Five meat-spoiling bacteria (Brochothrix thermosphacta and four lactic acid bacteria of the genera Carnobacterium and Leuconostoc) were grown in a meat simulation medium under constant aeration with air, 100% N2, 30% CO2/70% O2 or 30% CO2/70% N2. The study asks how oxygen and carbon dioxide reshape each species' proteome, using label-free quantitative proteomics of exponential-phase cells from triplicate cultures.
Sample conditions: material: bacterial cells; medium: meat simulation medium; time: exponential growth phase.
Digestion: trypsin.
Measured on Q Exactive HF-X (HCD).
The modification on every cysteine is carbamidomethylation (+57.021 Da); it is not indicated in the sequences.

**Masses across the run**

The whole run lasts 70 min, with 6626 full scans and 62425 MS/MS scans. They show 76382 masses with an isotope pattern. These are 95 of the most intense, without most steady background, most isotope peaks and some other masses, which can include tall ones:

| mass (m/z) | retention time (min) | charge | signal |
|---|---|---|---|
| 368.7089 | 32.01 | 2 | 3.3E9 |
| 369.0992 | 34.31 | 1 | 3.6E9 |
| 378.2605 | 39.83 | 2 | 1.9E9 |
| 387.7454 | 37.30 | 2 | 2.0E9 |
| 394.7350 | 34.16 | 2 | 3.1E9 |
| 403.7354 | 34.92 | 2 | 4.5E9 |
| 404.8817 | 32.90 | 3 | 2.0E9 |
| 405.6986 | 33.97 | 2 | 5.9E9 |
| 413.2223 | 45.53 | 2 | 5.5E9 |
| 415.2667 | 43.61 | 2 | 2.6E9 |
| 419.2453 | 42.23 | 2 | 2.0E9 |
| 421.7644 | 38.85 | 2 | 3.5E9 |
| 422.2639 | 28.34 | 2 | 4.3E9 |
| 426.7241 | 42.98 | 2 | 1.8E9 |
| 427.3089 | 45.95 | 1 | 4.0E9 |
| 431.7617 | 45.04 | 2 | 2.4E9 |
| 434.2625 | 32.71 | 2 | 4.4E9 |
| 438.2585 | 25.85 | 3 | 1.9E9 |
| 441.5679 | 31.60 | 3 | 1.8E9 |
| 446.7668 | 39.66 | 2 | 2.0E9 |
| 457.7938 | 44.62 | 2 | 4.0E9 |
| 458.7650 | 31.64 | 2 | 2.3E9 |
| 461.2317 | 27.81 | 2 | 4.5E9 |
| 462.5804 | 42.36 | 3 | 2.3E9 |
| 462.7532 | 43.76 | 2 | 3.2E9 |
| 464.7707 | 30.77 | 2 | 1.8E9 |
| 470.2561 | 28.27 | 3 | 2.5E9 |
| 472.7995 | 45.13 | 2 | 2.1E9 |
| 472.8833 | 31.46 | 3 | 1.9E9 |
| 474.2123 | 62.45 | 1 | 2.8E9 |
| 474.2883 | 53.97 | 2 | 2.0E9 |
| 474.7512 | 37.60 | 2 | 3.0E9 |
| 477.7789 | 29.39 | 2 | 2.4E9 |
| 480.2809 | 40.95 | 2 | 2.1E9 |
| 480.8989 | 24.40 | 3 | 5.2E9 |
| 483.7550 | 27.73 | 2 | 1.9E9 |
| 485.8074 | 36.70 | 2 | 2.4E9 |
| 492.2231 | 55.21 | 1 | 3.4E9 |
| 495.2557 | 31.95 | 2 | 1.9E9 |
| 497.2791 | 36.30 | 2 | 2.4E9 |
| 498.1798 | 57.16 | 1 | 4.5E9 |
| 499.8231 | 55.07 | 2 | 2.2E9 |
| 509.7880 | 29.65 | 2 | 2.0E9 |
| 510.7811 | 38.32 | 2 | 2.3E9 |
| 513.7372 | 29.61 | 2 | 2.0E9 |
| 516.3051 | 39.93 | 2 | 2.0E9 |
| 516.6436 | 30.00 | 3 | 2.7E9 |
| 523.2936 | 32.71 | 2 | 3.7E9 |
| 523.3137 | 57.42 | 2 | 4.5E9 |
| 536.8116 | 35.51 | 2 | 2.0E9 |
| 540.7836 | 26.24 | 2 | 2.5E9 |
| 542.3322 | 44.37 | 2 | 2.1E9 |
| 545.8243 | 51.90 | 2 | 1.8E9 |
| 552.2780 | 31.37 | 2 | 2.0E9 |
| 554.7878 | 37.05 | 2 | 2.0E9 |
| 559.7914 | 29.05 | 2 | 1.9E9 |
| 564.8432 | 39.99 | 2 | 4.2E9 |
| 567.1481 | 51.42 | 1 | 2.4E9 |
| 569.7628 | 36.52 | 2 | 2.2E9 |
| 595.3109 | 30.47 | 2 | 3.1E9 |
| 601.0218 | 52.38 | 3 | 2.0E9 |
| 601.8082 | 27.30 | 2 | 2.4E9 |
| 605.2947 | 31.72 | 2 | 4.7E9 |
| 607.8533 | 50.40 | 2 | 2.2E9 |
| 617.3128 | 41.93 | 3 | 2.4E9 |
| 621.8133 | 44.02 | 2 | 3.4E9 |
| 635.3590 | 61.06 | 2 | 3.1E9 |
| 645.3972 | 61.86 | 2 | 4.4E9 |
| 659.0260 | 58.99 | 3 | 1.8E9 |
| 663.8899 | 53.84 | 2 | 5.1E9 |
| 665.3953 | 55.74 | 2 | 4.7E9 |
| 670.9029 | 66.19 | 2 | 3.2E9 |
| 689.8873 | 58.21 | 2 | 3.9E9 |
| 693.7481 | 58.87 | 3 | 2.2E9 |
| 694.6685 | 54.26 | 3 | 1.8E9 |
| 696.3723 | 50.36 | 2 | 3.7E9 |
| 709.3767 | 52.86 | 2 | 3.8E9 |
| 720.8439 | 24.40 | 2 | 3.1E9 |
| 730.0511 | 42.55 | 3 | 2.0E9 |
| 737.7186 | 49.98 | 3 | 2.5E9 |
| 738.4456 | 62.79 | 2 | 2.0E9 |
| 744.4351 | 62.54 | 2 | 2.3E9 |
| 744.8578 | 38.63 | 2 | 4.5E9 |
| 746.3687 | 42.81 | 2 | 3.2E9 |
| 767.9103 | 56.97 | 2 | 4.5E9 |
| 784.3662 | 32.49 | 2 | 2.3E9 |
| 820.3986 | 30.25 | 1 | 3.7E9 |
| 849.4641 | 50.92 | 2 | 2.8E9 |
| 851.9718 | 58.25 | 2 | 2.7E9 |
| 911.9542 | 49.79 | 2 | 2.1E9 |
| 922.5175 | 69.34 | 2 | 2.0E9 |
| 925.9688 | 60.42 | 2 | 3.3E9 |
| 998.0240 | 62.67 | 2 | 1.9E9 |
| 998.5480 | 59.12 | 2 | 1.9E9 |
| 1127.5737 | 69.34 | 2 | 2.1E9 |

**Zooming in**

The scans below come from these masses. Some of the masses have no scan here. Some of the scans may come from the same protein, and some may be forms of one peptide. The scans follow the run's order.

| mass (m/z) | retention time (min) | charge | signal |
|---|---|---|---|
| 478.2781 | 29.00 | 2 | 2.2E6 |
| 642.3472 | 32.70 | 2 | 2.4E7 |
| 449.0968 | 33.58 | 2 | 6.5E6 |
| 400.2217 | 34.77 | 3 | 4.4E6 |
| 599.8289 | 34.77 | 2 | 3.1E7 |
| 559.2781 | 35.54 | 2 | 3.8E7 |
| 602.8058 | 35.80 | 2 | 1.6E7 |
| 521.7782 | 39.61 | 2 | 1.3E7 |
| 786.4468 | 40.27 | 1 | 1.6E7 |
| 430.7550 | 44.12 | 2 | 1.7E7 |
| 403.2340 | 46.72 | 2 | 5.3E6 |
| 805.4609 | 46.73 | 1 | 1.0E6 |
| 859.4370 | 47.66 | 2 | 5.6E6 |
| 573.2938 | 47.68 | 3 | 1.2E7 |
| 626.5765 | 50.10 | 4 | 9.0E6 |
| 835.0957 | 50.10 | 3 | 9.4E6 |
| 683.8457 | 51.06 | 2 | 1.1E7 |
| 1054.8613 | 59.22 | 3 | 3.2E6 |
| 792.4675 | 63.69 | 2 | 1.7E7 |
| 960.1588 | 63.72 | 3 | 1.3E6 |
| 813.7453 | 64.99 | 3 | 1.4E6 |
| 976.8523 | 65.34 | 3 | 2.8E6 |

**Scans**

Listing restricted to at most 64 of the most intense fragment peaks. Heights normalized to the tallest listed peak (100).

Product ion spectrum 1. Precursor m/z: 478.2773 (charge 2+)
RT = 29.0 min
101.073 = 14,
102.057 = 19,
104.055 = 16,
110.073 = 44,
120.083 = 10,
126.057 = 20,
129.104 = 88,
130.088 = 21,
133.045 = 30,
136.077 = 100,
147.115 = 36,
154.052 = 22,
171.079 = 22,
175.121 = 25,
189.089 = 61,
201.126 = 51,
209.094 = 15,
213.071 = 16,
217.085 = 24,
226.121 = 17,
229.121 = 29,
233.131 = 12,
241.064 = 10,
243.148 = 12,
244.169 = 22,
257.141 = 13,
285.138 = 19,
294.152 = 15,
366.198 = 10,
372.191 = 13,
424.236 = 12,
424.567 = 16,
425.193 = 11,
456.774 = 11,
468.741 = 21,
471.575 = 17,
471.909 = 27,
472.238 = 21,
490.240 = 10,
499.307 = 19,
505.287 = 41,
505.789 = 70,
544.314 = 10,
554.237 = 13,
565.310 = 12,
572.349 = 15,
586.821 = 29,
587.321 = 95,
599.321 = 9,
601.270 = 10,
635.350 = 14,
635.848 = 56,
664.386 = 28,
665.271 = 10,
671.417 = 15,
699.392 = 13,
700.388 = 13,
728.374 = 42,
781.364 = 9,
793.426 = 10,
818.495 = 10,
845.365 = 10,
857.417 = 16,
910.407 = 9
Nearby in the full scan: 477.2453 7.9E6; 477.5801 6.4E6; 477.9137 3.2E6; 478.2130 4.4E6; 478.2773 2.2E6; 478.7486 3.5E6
Likeliest peptide: HFVPAGTVK
Chance of being right: 90%
Source protein: MptD family putative ECF transporter S component (RAK27_16175, A0AAW9JTL2)
Ion assignments: imm. H (110.073) | imm. F (120.083) | y1-NH3 (130.088) | y1 (147.115) | a2 (257.141) | b2 (285.138) | b3-H2O (366.198) | y6 (572.349) | y7 (671.417)

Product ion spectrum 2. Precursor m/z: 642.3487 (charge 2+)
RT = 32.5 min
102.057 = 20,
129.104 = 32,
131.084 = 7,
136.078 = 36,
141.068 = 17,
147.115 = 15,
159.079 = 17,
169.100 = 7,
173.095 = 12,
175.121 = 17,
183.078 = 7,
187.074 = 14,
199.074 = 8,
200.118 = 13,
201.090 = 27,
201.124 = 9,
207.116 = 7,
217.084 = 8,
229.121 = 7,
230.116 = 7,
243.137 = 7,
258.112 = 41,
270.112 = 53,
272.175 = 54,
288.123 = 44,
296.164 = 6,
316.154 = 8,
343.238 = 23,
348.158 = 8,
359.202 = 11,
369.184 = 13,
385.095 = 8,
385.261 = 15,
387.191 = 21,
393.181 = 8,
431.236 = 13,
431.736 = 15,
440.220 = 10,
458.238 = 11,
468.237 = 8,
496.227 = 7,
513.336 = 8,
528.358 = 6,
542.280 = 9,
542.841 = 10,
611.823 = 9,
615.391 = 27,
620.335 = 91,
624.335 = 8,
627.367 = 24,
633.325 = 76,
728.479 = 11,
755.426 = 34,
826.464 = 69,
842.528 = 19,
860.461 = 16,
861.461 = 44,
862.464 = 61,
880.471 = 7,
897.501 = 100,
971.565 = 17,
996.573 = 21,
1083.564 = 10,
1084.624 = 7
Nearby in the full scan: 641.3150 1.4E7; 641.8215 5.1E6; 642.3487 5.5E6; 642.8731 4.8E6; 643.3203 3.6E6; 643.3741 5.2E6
Likeliest peptide: ASEVAAQNQLPR
Chance of being right: 99%
Source protein: tRNA (Adenosine(37)-N6)-threonylcarbamoyltransferase complex dimerization subunit type 1 TsaB (tsaB, A0AAW9K3N9)
Ion assignments: imm. E (102.057) | a2 (131.084) | b2-H2O (141.068) | b2 (159.079) | y1 (175.121) | internal-SE-H2O (199.074) | internal-EV-CO (201.124) | internal-SE (217.084) | internal-EV (229.121) | b3-H2O (270.112) | y2 (272.175) | b3 (288.123) | internal-SEV (316.154) | b4-H2O (369.184) | y3 (385.261) | b4 (387.191) | b5-H2O (440.220) | y5 (627.367) | y6 (755.426) | y7 (826.464) | y8-NH3 (880.471) | y8 (897.501) | y9 (996.573)

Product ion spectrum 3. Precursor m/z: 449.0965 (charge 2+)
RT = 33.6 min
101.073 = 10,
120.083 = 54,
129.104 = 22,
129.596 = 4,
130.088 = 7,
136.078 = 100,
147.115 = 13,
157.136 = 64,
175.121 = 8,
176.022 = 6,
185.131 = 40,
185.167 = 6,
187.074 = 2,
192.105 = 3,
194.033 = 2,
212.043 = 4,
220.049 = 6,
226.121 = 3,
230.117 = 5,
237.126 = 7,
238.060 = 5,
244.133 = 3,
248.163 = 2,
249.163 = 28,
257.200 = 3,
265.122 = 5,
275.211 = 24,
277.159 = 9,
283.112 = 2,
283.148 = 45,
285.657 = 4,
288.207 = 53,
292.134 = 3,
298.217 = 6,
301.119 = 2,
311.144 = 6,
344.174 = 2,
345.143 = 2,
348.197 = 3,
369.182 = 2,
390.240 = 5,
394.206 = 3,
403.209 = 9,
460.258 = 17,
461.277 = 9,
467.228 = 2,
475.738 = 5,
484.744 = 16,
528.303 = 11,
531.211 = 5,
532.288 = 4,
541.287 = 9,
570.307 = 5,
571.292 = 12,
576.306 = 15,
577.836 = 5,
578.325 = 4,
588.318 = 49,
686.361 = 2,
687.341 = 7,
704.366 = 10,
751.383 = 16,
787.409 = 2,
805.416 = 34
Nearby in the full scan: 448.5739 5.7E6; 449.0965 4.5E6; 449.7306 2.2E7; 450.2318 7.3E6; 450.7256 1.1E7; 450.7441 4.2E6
Likeliest peptide: unknown

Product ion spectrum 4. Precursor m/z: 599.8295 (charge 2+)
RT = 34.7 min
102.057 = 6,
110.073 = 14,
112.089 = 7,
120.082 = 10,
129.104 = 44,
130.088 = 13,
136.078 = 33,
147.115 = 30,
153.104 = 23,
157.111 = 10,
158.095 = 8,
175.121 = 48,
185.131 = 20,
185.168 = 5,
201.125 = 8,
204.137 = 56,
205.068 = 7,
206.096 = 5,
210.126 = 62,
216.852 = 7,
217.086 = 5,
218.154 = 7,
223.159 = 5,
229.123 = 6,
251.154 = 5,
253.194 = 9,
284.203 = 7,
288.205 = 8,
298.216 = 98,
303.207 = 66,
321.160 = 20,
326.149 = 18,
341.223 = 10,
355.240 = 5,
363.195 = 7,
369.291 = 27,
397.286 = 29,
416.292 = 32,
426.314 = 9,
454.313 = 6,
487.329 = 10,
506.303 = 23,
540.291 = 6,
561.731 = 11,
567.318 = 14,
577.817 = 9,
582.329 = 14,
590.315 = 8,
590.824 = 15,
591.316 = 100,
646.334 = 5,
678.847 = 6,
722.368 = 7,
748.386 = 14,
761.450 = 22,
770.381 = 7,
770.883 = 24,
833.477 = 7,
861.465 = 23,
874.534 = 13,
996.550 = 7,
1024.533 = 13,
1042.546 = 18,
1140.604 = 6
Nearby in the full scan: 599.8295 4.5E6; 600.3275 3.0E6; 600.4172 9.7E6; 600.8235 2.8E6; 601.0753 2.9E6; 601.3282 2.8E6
Likeliest peptide: RGNVYTGLYR
Chance of being right: 99%
Source protein: tRNA (Adenosine(37)-N6)-threonylcarbamoyltransferase complex dimerization subunit type 1 TsaB (tsaB, A0AAW9K3N9)
Ion assignments: imm. R-NH3 (112.089) | imm. Y (136.078) | y1-H2O (157.111) | y1-NH3 (158.095) | y1 (175.121) | y2-NH3 (321.160) | b5 (590.315) | parent-H2O++ (590.824) | parent-NH3++ (591.316) | b7 (748.386) | a8 (833.477) | b8 (861.465) | b9 (1024.533) | y9 (1042.546)

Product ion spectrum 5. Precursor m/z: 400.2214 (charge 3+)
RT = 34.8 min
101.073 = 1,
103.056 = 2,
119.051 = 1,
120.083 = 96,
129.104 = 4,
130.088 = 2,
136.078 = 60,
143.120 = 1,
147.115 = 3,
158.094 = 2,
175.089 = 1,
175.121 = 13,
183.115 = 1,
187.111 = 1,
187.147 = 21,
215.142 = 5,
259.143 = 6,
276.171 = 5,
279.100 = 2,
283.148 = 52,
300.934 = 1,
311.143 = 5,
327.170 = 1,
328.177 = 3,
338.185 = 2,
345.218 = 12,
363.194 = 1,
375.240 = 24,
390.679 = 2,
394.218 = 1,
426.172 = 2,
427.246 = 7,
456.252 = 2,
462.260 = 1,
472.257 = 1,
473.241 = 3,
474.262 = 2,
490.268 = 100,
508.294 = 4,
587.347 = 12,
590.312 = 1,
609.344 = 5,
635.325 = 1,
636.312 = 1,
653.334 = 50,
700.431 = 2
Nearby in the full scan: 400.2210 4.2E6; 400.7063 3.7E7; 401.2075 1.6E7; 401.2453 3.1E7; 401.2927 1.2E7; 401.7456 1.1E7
Likeliest peptide: RGNVYTGLYR
Chance of being right: 99%
Source protein: tRNA (Adenosine(37)-N6)-threonylcarbamoyltransferase complex dimerization subunit type 1 TsaB (tsaB, A0AAW9K3N9)
Ion assignments: imm. Y (136.078) | y1-NH3 (158.094) | y1 (175.121) | b3 (328.177) | y2 (338.185) | parent-H2O+++ (394.218) | b4 (427.246) | y4 (508.294) | b5 (590.312) | y5 (609.344)

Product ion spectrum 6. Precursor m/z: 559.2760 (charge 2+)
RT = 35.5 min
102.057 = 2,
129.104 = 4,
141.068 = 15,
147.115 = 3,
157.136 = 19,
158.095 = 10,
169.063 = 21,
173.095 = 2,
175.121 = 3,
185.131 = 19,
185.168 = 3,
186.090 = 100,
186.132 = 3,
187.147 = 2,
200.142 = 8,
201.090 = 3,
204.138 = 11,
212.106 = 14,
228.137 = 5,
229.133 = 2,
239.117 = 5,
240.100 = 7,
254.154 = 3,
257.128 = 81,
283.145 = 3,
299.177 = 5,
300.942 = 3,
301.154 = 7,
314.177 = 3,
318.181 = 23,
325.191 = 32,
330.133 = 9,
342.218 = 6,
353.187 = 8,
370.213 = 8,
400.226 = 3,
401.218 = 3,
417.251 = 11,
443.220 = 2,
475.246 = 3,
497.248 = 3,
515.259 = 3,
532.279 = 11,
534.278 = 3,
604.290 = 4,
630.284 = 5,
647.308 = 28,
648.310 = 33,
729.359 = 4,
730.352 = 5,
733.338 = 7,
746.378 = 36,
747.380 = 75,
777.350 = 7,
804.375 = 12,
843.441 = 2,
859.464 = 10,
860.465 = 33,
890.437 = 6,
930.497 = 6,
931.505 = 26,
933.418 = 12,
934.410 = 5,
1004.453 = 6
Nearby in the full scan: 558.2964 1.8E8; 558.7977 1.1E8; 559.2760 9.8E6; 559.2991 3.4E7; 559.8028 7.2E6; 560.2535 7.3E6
Likeliest peptide: LAEAEENWR
Chance of being right: 90%
Source protein: tRNA (Adenosine(37)-N6)-threonylcarbamoyltransferase complex dimerization subunit type 1 TsaB (tsaB, A0AAW9K3N9)
Ion assignments: imm. E (102.057) | a2 (157.136) | y1-NH3 (158.095) | y1 (175.121) | b2 (185.131) | b3 (314.177) | y3 (475.246) | y4 (604.290) | y5 (733.338) | y6 (804.375) | y7 (933.418) | y8 (1004.453)
Probably mixed in: ANALVDDVNGK [z=2] - y1 (147.115) | b2 (186.090) | y2 (204.138) | b3 (257.128) | y3 (318.181) | b4 (370.213) | y4 (417.251) | y5 (532.279) | y6 (647.308) | y7 (746.378) | y8 (859.464) | y9 (930.497)

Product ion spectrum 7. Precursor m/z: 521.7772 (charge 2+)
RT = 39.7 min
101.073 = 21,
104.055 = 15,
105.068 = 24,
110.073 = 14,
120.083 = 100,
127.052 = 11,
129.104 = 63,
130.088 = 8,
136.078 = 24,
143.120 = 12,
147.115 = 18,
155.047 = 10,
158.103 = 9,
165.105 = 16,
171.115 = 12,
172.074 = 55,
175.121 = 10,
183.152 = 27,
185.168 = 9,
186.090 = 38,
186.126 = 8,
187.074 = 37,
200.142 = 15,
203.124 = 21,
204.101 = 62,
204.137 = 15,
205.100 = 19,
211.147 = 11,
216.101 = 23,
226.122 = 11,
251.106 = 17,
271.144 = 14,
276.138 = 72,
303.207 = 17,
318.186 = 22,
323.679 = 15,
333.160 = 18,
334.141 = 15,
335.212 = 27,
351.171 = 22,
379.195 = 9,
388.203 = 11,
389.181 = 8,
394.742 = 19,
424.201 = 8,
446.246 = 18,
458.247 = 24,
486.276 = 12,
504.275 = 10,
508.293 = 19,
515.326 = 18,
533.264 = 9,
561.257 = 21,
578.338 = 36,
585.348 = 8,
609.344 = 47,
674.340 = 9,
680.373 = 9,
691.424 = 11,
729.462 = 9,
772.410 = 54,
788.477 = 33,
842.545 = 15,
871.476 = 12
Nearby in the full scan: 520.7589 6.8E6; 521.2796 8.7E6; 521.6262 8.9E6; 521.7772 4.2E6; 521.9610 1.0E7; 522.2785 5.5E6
Relative to scan 5, the neutral mass is about 156.10 Da lighter. The peaks in common include scan 5's y1, y4 and y5. Shifted by that mass: that scan's b3 to 172.074 (b2 here), b4 to 271.144 (b3 here).
Likeliest peptide: GNVYTGLYR
Chance of being right: 99%
Source protein: tRNA (Adenosine(37)-N6)-threonylcarbamoyltransferase complex dimerization subunit type 1 TsaB (tsaB, A0AAW9K3N9)
Ion assignments: imm. Y (136.078) | b2-NH3 (155.047) | b2 (172.074) | y1 (175.121) | b3 (271.144) | y4 (508.293) | y5 (609.344) | y6 (772.410) | y7 (871.476)

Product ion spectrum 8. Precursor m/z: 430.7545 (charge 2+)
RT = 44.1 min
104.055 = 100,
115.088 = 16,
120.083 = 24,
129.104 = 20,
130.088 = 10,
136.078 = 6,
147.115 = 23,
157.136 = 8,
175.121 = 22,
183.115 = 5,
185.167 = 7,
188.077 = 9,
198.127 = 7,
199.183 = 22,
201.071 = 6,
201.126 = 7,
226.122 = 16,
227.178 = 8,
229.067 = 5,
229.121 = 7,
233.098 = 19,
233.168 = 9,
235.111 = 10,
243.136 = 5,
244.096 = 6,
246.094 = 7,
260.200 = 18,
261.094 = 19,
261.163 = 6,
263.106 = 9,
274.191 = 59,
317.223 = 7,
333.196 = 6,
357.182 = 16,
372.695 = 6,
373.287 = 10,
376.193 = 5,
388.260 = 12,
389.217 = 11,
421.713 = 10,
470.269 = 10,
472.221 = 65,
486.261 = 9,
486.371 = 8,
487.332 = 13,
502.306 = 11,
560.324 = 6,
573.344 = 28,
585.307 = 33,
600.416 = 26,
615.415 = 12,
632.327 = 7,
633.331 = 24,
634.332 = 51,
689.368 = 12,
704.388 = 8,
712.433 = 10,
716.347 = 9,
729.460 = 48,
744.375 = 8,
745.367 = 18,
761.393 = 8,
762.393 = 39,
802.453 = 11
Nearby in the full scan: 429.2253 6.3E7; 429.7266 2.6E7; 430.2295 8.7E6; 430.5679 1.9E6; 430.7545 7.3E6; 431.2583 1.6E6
Likeliest peptide: MNELLLK
Chance of being right: 75%
Alternative assignments: MEIVAGLK 10%
Ion assignments (first sequence): imm. M (104.055) | y1-H2O (129.104) | y1-NH3 (130.088) | y1 (147.115) | b2-NH3 (229.067) | b2 (246.094) | y2 (260.200) | internal-NEL (357.182) | y3 (373.287) | internal-NELL (470.269) | y4 (486.371) | y5 (615.415) | y6-NH3 (712.433) | y6 (729.460)

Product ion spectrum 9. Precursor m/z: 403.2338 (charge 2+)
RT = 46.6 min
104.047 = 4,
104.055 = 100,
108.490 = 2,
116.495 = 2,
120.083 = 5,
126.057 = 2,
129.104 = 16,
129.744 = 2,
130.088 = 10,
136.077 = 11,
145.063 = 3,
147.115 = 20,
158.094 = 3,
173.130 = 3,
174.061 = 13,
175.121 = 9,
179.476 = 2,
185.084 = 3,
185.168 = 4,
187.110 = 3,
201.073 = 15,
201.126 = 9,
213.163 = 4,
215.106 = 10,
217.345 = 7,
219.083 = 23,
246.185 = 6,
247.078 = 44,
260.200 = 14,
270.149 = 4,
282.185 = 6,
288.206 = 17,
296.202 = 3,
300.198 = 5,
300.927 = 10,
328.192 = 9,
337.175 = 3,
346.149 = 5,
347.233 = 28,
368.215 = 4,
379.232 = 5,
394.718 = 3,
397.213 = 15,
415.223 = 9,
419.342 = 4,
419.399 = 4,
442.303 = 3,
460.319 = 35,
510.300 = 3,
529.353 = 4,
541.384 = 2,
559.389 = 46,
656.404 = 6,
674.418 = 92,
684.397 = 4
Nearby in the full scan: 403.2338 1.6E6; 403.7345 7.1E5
Likeliest peptide: MDVLSLK
Chance of being right: 99%
Source protein: UDP-N-acetylmuramoyl-tripeptide--D-alanyl-D-alanine ligase (murF, A0AAW9K2V8)
Ion assignments: imm. M (104.055) | y1-H2O (129.104) | y1-NH3 (130.088) | y1 (147.115) | internal-LS-CO (173.130) | internal-VL-CO (185.168) | internal-DV-CO (187.110) | internal-LS (201.126) | internal-VL (213.163) | internal-DV (215.106) | a2 (219.083) | b2 (247.078) | y2 (260.200) | internal-VLS-H2O (282.185) | internal-VLS (300.198) | internal-DVL (328.192) | b3 (346.149) | y3 (347.233) | parent-NH3++ (394.718) | internal-DVLS (415.223) | y4-H2O (442.303) | y4 (460.319) | y5 (559.389) | y6-H2O (656.404) | y6 (674.418)

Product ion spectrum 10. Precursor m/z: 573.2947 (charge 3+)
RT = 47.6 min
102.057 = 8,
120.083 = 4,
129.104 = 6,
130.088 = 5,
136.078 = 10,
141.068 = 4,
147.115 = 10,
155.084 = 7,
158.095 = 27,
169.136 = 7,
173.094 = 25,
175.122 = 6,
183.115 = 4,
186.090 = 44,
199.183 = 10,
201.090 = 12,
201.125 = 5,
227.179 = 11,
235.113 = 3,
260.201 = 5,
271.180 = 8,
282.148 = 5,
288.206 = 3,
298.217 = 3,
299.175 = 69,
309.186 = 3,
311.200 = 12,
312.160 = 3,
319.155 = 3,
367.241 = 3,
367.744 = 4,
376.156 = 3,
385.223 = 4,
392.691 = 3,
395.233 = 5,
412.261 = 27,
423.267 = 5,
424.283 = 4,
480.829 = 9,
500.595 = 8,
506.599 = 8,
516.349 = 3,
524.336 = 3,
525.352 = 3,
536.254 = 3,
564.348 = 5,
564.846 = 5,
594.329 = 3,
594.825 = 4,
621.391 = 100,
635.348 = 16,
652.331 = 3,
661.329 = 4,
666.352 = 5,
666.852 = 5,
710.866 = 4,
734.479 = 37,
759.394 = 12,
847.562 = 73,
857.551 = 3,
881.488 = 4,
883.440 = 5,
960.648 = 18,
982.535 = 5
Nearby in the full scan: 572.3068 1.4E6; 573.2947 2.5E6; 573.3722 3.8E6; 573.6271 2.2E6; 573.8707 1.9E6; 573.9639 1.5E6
Likeliest peptide: AEPVDSHTFVPDYLK
Chance of being right: 99%
Source protein: tRNA (Adenosine(37)-N6)-threonylcarbamoyltransferase complex dimerization subunit type 1 TsaB (tsaB, A0AAW9K3N9)
Ion assignments: imm. E (102.057) | imm. F (120.083) | y1-H2O (129.104) | y1-NH3 (130.088) | imm. Y (136.078) | y1 (147.115) | a2 (173.094) | b2 (201.090) | y2 (260.201) | y3 (423.267) | y13+++ (506.599) | y5 (635.348) | y11-H2O++ (652.331) | y11++ (661.329) | y12++ (710.866) | y13++ (759.394) | y7 (881.488) | y8 (982.535)

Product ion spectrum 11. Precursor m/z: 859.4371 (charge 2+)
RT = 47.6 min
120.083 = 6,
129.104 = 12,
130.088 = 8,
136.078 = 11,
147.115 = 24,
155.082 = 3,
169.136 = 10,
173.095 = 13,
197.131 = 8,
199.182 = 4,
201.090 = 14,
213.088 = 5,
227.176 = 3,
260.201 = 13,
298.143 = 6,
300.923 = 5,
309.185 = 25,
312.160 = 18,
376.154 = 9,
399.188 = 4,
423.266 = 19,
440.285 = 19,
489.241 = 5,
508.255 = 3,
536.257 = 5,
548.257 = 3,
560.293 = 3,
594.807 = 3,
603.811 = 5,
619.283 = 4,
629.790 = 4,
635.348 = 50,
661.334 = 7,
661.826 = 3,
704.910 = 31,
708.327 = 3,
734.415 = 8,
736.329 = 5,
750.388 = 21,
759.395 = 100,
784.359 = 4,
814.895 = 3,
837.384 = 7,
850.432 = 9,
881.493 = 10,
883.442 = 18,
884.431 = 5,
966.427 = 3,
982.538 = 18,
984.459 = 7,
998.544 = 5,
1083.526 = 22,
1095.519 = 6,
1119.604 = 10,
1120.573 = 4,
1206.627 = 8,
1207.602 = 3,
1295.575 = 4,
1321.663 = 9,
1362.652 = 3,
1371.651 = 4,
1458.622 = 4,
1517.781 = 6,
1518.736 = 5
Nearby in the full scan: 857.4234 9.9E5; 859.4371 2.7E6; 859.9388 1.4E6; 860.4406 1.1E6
The same neutral mass as scan 10, at another charge and at about the same time. Recurring here: that scan's y1, y2, y3, y5, y7, y8, y11++ and y13++.
Likeliest peptide: AEPVDSHTFVPDYLK
Chance of being right: 99%
Source protein: tRNA (Adenosine(37)-N6)-threonylcarbamoyltransferase complex dimerization subunit type 1 TsaB (tsaB, A0AAW9K3N9)
Ion assignments: imm. F (120.083) | y1-H2O (129.104) | y1-NH3 (130.088) | imm. Y (136.078) | y1 (147.115) | internal-PV-CO (169.136) | a2 (173.095) | internal-PV (197.131) | b2 (201.090) | internal-PD (213.088) | y2 (260.201) | b3 (298.143) | internal-PVD (312.160) | internal-PDY (376.154) | y3 (423.266) | internal-PDYL (489.241) | internal-PVDSH (536.257) | y10-H2O++ (594.807) | y10++ (603.811) | y5 (635.348) | y11++ (661.334) | y6 (734.415) | b7 (736.329) | y13-H2O++ (750.388) | y13++ (759.395) | b8 (837.384) | parent-H2O++ (850.432) | y7 (881.493) | y8 (982.538) | b9 (984.459) | b10 (1083.526) | y9 (1119.604) | y10 (1206.627) | y11 (1321.663) | y13 (1517.781)

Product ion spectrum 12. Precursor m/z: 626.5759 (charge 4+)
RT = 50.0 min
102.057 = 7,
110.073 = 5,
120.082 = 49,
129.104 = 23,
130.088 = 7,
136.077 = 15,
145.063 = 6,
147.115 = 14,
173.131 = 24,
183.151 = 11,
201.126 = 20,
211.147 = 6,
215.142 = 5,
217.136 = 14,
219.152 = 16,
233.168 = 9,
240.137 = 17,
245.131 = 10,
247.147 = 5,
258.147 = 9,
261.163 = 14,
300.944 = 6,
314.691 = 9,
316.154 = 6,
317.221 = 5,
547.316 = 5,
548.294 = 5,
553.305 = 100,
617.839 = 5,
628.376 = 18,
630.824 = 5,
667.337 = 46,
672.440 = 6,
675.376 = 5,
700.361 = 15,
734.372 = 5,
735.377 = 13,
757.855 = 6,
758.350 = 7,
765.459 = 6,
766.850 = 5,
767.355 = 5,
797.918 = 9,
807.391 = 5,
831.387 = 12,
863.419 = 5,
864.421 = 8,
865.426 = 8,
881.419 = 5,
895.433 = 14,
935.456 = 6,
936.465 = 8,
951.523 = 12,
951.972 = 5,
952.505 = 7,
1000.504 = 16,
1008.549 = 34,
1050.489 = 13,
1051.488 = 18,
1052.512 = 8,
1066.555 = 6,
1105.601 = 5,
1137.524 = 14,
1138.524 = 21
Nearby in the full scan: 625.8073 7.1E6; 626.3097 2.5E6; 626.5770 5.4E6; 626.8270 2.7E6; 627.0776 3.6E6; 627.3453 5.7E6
Likeliest peptide: GSLFVPLKGDNDGHDYIQSAIEK
Chance of being right: 99%
Source protein: UDP-N-acetylmuramoyl-tripeptide--D-alanyl-D-alanine ligase (murF, A0AAW9K2V8)
Ion assignments: imm. E (102.057) | imm. H (110.073) | imm. F (120.082) | y1-H2O (129.104) | y1-NH3 (130.088) | imm. Y (136.077) | b2 (145.063) | y1 (147.115) | b3-H2O (240.137) | b3 (258.147) | y5 (547.316) | y11++ (630.824) | y18+++ (667.337) | y6 (675.376) | y19+++ (700.361) | y15++ (831.387) | y16++ (895.433) | y8 (951.523) | y17++ (951.972) | y18++ (1000.504) | y9 (1066.555)
Probably mixed in: FPGGETLAYGLK [z=2] - b2 (245.131) | y3 (317.221) | y7 (765.459) | b9 (936.465) | y10 (1008.549) | y11 (1105.601)

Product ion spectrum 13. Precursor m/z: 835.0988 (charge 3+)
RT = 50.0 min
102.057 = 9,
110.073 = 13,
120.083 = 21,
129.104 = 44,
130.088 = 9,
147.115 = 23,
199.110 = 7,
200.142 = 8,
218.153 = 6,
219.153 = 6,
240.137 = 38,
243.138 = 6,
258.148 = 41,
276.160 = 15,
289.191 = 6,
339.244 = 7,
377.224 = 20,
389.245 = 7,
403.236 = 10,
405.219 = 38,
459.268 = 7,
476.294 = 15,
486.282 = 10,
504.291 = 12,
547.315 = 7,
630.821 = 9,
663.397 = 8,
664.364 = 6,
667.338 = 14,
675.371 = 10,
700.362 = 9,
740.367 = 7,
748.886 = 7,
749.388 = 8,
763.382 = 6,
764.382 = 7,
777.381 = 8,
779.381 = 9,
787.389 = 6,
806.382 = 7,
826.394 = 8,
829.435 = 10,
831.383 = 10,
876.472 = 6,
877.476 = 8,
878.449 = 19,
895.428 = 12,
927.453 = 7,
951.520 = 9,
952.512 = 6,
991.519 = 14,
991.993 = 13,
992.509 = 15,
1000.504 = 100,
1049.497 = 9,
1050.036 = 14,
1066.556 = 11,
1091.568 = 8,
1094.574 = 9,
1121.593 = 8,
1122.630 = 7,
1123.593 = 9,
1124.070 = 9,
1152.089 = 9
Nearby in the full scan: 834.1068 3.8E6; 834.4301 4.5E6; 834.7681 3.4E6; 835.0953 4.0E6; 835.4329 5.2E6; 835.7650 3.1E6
The same neutral mass as scan 12, in a different charge state and at about the same time. Recurring here: that scan's y5, y6, y8, y9, y11++, y15++, y16++ and y18++.
Likeliest peptide: GSLFVPLKGDNDGHDYIQSAIEK
Chance of being right: 99%
Source protein: UDP-N-acetylmuramoyl-tripeptide--D-alanyl-D-alanine ligase (murF, A0AAW9K2V8)
Ion assignments: imm. E (102.057) | imm. H (110.073) | imm. F (120.083) | y1-H2O (129.104) | y1-NH3 (130.088) | y1 (147.115) | b3-H2O (240.137) | internal-IE (243.138) | b3 (258.148) | y2 (276.160) | internal-PLK (339.244) | a4 (377.224) | y3 (389.245) | b4 (405.219) | a5 (476.294) | b5-H2O (486.282) | b5 (504.291) | y5 (547.315) | y11++ (630.821) | y6 (675.371) | y20+++ (749.388) | y15++ (831.383) | y16++ (895.428) | y8 (951.520) | y18-NH3++ (991.993) | y18++ (1000.504) | y19++ (1050.036) | y9 (1066.556)

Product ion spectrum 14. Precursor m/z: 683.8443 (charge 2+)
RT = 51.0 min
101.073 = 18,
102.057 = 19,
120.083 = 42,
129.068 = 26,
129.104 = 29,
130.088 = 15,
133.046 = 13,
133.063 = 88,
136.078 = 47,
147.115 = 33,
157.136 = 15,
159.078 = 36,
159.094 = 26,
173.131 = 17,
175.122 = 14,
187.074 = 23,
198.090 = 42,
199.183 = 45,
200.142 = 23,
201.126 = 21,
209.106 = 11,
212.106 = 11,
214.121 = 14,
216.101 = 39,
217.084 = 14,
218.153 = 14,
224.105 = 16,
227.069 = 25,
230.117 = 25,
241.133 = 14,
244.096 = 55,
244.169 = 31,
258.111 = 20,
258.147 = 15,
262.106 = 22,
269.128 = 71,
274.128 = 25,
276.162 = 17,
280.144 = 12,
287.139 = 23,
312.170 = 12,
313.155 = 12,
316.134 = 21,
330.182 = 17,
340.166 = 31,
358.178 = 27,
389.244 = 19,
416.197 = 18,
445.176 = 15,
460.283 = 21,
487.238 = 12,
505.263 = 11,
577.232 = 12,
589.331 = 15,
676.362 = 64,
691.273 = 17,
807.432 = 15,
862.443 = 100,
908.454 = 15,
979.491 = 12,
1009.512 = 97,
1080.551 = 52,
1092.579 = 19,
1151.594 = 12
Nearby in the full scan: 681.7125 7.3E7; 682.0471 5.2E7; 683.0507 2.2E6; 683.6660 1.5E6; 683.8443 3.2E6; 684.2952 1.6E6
Likeliest peptide: GASAAFWSEAIEK
Chance of being right: 99%
Source protein: UDP-N-acetylmuramoyl-tripeptide--D-alanyl-D-alanine ligase (murF, A0AAW9K2V8)
Ion assignments: a2 (101.073) | imm. E (102.057) | imm. F (120.083) | b2 (129.068) | y1-H2O (129.104) | y1-NH3 (130.088) | y1 (147.115) | internal-AS (159.078) | imm. W (159.094) | b3-H2O (198.090) | internal-ASA-H2O (212.106) | b3 (216.101) | internal-SE (217.084) | internal-ASA (230.117) | y2-H2O (258.147) | b4-H2O (269.128) | y2 (276.162) | b4 (287.139) | a5 (330.182) | b5-H2O (340.166) | b5 (358.178) | y3 (389.244) | y4 (460.283) | b6-H2O (487.238) | y8++ (505.263) | y5 (589.331) | y6 (676.362) | y7 (862.443) | y8 (1009.512) | y9 (1080.551) | y10 (1151.594)

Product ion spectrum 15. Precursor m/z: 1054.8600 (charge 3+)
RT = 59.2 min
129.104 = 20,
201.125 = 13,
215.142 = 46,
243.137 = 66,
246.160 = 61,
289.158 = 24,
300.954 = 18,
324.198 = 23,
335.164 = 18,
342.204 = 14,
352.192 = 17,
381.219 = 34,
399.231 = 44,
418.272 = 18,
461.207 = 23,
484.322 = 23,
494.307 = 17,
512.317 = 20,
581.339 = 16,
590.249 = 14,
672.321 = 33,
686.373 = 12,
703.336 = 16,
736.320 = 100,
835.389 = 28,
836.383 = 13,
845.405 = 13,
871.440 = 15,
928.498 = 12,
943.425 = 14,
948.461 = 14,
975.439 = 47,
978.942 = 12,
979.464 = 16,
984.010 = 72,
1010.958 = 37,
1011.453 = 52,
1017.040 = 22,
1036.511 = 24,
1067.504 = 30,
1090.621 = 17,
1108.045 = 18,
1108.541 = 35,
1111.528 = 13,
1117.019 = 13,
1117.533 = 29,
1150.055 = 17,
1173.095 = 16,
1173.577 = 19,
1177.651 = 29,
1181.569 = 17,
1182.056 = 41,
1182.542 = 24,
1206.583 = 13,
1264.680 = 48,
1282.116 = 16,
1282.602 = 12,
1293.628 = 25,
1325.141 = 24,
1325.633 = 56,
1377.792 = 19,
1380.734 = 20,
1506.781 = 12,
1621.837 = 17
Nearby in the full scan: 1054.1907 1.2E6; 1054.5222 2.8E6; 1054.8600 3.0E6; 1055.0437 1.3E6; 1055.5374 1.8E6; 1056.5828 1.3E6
Likeliest peptide: ELVGISSLEVLAGNCQGANHYIVPM[Oxidation]MDAR with an M+2 precursor
Chance of being right: 50%
Alternative assignments: ELVGISSLEVLAGNCQGANHYIVPMM[Oxidation]DAR with an M+2 precursor 45%
Source protein: tRNA (Adenosine(37)-N6)-threonylcarbamoyltransferase complex dimerization subunit type 1 TsaB (tsaB, A0AAW9K3N9)
Ion assignments (first sequence): internal-IS (201.125) | a2 (215.142) | b2 (243.137) | y2 (246.160) | b3-H2O (324.198) | b3 (342.204) | b4-H2O (381.219) | b4 (399.231) | a5 (484.322) | b5-H2O (494.307) | b5 (512.317) | b6-H2O (581.339) | y6-CH4SO (672.321) | b7 (686.373) | y6 (736.320) | y7 (835.389) | b9 (928.498) | y8 (948.461) | y17++ (975.439) | y18++ (1010.958) | y18++ M+1 (1011.453) | y19++ (1067.504) | y20-H2O++ (1108.045) | y20-NH3++ (1108.541) | y9 (1111.528) | y20++ (1117.019) | y21++ (1181.569) | y24++ (1325.141) | y24++ M+1 (1325.633)

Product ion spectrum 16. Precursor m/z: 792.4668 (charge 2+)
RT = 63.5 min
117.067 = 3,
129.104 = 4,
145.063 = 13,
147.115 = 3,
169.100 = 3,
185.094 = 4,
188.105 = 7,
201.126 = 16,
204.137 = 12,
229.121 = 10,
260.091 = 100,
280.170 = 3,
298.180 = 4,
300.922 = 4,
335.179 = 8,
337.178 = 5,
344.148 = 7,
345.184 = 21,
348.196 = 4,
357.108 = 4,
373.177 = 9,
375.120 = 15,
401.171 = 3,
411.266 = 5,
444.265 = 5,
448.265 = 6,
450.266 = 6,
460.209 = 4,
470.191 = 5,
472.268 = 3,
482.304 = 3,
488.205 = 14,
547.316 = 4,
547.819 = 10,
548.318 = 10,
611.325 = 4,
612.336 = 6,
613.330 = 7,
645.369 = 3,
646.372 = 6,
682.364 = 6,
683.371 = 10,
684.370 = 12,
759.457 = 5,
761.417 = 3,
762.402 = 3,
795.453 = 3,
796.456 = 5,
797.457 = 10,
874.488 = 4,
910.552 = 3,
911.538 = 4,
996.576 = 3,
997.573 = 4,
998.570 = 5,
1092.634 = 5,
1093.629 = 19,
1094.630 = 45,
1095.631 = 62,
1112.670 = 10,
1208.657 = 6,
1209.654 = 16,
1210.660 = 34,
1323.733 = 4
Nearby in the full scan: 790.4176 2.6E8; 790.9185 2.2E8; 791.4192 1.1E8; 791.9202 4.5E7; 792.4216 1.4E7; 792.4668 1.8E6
Likeliest peptide: APVGFPVLVVEDTLK
Chance of being right: 60%
Source protein: UDP-N-acetylmuramoyl-tripeptide--D-alanyl-D-alanine ligase (murF, A0AAW9K2V8), if the peptide is right
Ion assignments: y1 (147.115) | b2 (169.100) | y8-NH3++ (450.266) | y10-H2O++ (547.819) | y10-NH3++ (548.318) | y9-NH3 (998.570) | y10-H2O (1094.630) | y10-NH3 (1095.631) | y10 (1112.670)

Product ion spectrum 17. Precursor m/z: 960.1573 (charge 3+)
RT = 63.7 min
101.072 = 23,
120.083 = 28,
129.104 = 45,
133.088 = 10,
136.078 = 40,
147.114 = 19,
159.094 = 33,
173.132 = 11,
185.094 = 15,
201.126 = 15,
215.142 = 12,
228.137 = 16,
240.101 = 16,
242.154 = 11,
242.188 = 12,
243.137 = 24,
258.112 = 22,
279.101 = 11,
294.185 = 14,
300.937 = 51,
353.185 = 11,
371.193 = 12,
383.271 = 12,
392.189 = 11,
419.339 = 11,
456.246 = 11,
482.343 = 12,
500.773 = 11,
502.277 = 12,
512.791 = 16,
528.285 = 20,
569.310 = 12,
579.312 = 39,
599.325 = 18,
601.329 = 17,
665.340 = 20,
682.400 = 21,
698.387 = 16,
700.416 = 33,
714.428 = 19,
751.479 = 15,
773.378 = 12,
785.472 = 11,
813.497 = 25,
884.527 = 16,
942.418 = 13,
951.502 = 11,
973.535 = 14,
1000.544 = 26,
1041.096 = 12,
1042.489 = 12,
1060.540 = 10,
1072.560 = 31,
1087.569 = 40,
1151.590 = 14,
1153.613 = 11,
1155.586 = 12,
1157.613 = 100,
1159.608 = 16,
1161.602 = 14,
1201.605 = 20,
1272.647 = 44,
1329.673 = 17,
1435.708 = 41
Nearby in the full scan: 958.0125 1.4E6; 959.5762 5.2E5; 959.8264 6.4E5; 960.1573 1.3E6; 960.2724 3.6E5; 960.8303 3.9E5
Likeliest peptide: LKEETGDSVIEQLYDPSFQVASFFK with an M+1 precursor
Chance of being right: 99%
Source protein: MurR/RpiR family transcriptional regulator (RAK27_14980, A0AAW9JT18)
Ion assignments: imm. Q (101.072) | imm. F (120.083) | y1-H2O (129.104) | imm. Y (136.078) | y1 (147.114) | b2 (242.188) | y2 (294.185) | internal-LYD (392.189) | y4 (528.285) | y10++ (579.312) | y5 (599.325) | b5 (601.329) | b12++ (665.340) | y6 (698.387) | b7 (773.378) | y8 (973.535) | y17-H2O++ (1000.544) | y9 (1060.540) | b10 (1072.560) | y10 (1157.613) | b11 (1201.605) | y11 (1272.647) | b12 (1329.673) | y12 (1435.708)

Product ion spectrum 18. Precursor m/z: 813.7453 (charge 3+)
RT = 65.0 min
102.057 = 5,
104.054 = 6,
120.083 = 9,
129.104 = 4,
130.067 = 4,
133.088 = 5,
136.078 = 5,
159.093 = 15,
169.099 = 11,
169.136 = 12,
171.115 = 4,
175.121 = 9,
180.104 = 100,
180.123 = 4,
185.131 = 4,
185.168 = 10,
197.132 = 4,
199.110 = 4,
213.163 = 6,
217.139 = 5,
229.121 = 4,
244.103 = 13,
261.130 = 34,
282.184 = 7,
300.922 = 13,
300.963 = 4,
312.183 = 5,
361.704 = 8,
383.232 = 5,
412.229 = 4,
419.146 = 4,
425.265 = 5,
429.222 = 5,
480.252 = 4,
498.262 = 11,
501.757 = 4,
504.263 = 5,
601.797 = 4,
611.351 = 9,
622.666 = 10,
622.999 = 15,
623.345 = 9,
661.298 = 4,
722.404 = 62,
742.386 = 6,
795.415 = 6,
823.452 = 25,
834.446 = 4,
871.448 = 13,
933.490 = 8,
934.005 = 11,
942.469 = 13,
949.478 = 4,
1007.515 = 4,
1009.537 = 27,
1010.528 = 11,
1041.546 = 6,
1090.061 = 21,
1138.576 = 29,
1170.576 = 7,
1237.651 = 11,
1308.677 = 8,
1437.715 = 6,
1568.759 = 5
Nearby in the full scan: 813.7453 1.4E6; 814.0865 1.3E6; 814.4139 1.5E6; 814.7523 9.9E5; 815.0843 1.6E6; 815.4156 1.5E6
Likeliest peptide: LM[Oxidation]PAITDLMEAVEWTPAELHR
Chance of being right: 90%
Source protein: tRNA (Adenosine(37)-N6)-threonylcarbamoyltransferase complex dimerization subunit type 1 TsaB (tsaB, A0AAW9K3N9)
Ion assignments: imm. E (102.057) | imm. M (104.054) | imm. W (159.093) | internal-PA (169.099) | internal-AV (171.115) | y1 (175.121) | internal-AI (185.131) | b2-CH4SO (197.132) | internal-TP (199.110) | internal-DL (229.121) | b2 (261.130) | internal-PAI (282.184) | y2 (312.183) | y6++ (361.704) | internal-PAIT (383.232) | y7++ (412.229) | y3 (425.265) | b4 (429.222) | internal-PAITD (498.262) | internal-PAITDL (611.351) | y6 (722.404) | y7 (823.452) | y16++ (949.478) | y8 (1009.537) | y18++ (1041.546) | y19++ (1090.061) | y9 (1138.576) | y10 (1237.651) | y11 (1308.677) | y12 (1437.715) | y13 (1568.759)

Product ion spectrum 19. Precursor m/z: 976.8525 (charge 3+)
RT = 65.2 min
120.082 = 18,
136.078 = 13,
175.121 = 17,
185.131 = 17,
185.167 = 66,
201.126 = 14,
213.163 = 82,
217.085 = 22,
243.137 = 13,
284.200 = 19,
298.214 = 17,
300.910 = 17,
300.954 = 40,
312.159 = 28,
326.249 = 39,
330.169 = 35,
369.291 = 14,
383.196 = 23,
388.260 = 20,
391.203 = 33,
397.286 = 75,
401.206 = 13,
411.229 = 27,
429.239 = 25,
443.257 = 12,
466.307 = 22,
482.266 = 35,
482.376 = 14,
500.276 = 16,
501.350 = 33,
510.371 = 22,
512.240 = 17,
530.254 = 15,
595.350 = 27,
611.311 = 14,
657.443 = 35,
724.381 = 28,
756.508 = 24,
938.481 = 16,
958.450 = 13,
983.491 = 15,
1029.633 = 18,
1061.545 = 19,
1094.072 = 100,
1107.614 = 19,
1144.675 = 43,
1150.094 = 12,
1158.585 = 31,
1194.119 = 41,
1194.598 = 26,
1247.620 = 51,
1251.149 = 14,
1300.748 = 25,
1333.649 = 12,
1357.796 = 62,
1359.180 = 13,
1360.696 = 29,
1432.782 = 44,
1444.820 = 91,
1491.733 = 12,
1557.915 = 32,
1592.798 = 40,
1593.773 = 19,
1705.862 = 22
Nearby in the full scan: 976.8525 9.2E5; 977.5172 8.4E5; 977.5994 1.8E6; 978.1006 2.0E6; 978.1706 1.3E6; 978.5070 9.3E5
Likeliest peptide: VLSELAEPDVAVITMIGESHIEYLGSR
Chance of being right: 99%
Source protein: UDP-N-acetylmuramoyl-tripeptide--D-alanyl-D-alanine ligase (murF, A0AAW9K2V8)
Ion assignments: imm. Y (136.078) | y1 (175.121) | a2 (185.167) | b2 (213.163) | internal-AVI (284.200) | internal-PDV (312.159) | internal-LSE (330.169) | internal-PDVA (383.196) | internal-SELA (401.206) | b4-H2O (411.229) | b4 (429.239) | internal-LSEL (443.257) | internal-PDVAV (482.266) | b6-H2O (595.350) | b7-H2O (724.381) | y17++ (938.481) | y9 (1061.545) | y20++ (1094.072) | y21-NH3++ (1150.094) | y21++ (1158.585) | y22++ (1194.119) | y11 (1247.620) | y12 (1360.696) | y13 (1491.733) | y14 (1592.798) | y15 (1705.862)

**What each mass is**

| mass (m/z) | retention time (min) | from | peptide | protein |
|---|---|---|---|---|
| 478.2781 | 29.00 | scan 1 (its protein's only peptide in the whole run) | HFVPAGTVK | MptD family putative ECF transporter S component (A0AAW9JTL2) (rests on one peptide) |
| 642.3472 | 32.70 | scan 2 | ASEVAAQNQLPR | tsaB |
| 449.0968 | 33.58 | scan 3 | unknown | - |
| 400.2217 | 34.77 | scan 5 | RGNVYTGLYR | tsaB |
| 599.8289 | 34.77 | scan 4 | RGNVYTGLYR | tsaB |
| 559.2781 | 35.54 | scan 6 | LAEAEENWR | tsaB |
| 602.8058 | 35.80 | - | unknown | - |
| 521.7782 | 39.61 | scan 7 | GNVYTGLYR | tsaB |
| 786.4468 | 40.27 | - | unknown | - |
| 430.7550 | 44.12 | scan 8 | MNELLLK (uncertain) | - |
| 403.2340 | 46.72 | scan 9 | MDVLSLK | murF |
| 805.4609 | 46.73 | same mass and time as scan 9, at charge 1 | MDVLSLK | murF |
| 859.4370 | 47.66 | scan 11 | AEPVDSHTFVPDYLK | tsaB |
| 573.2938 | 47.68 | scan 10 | AEPVDSHTFVPDYLK | tsaB |
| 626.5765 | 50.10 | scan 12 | GSLFVPLKGDNDGHDYIQSAIEK | murF |
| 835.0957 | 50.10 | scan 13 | GSLFVPLKGDNDGHDYIQSAIEK | murF |
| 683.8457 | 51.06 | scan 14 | GASAAFWSEAIEK | murF |
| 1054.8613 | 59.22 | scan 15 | ELVGISSLEVLAGNCQGANHYIVPM[Oxidation]MDAR with an M+2 precursor (site uncertain) | tsaB |
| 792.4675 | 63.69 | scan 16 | APVGFPVLVVEDTLK (uncertain) | murF, if the peptide is right |
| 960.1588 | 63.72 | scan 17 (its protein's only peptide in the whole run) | LKEETGDSVIEQLYDPSFQVASFFK with an M+1 precursor | MurR/RpiR family transcriptional regulator (A0AAW9JT18) (rests on one peptide) |
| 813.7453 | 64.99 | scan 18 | LM[Oxidation]PAITDLMEAVEWTPAELHR | tsaB |
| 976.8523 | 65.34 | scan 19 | VLSELAEPDVAVITMIGESHIEYLGSR | murF |

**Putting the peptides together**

- Scans 2, 4, 5, 6, 7, 10, 11, 15 and 18: 7 peptides of tRNA (Adenosine(37)-N6)-threonylcarbamoyltransferase complex dimerization subunit type 1 TsaB (tsaB, A0AAW9K3N9). These scans cover residues 39-59, 89-127, 182-193 and 204-227 of its 242 residues.
- Scans 9, 12, 13, 14 and 19: 4 peptides of UDP-N-acetylmuramoyl-tripeptide--D-alanyl-D-alanine ligase (murF, A0AAW9K2V8). These scans cover residues 1-7, 40-75 and 174-200 of its 458 residues. Scan 16 may belong here too.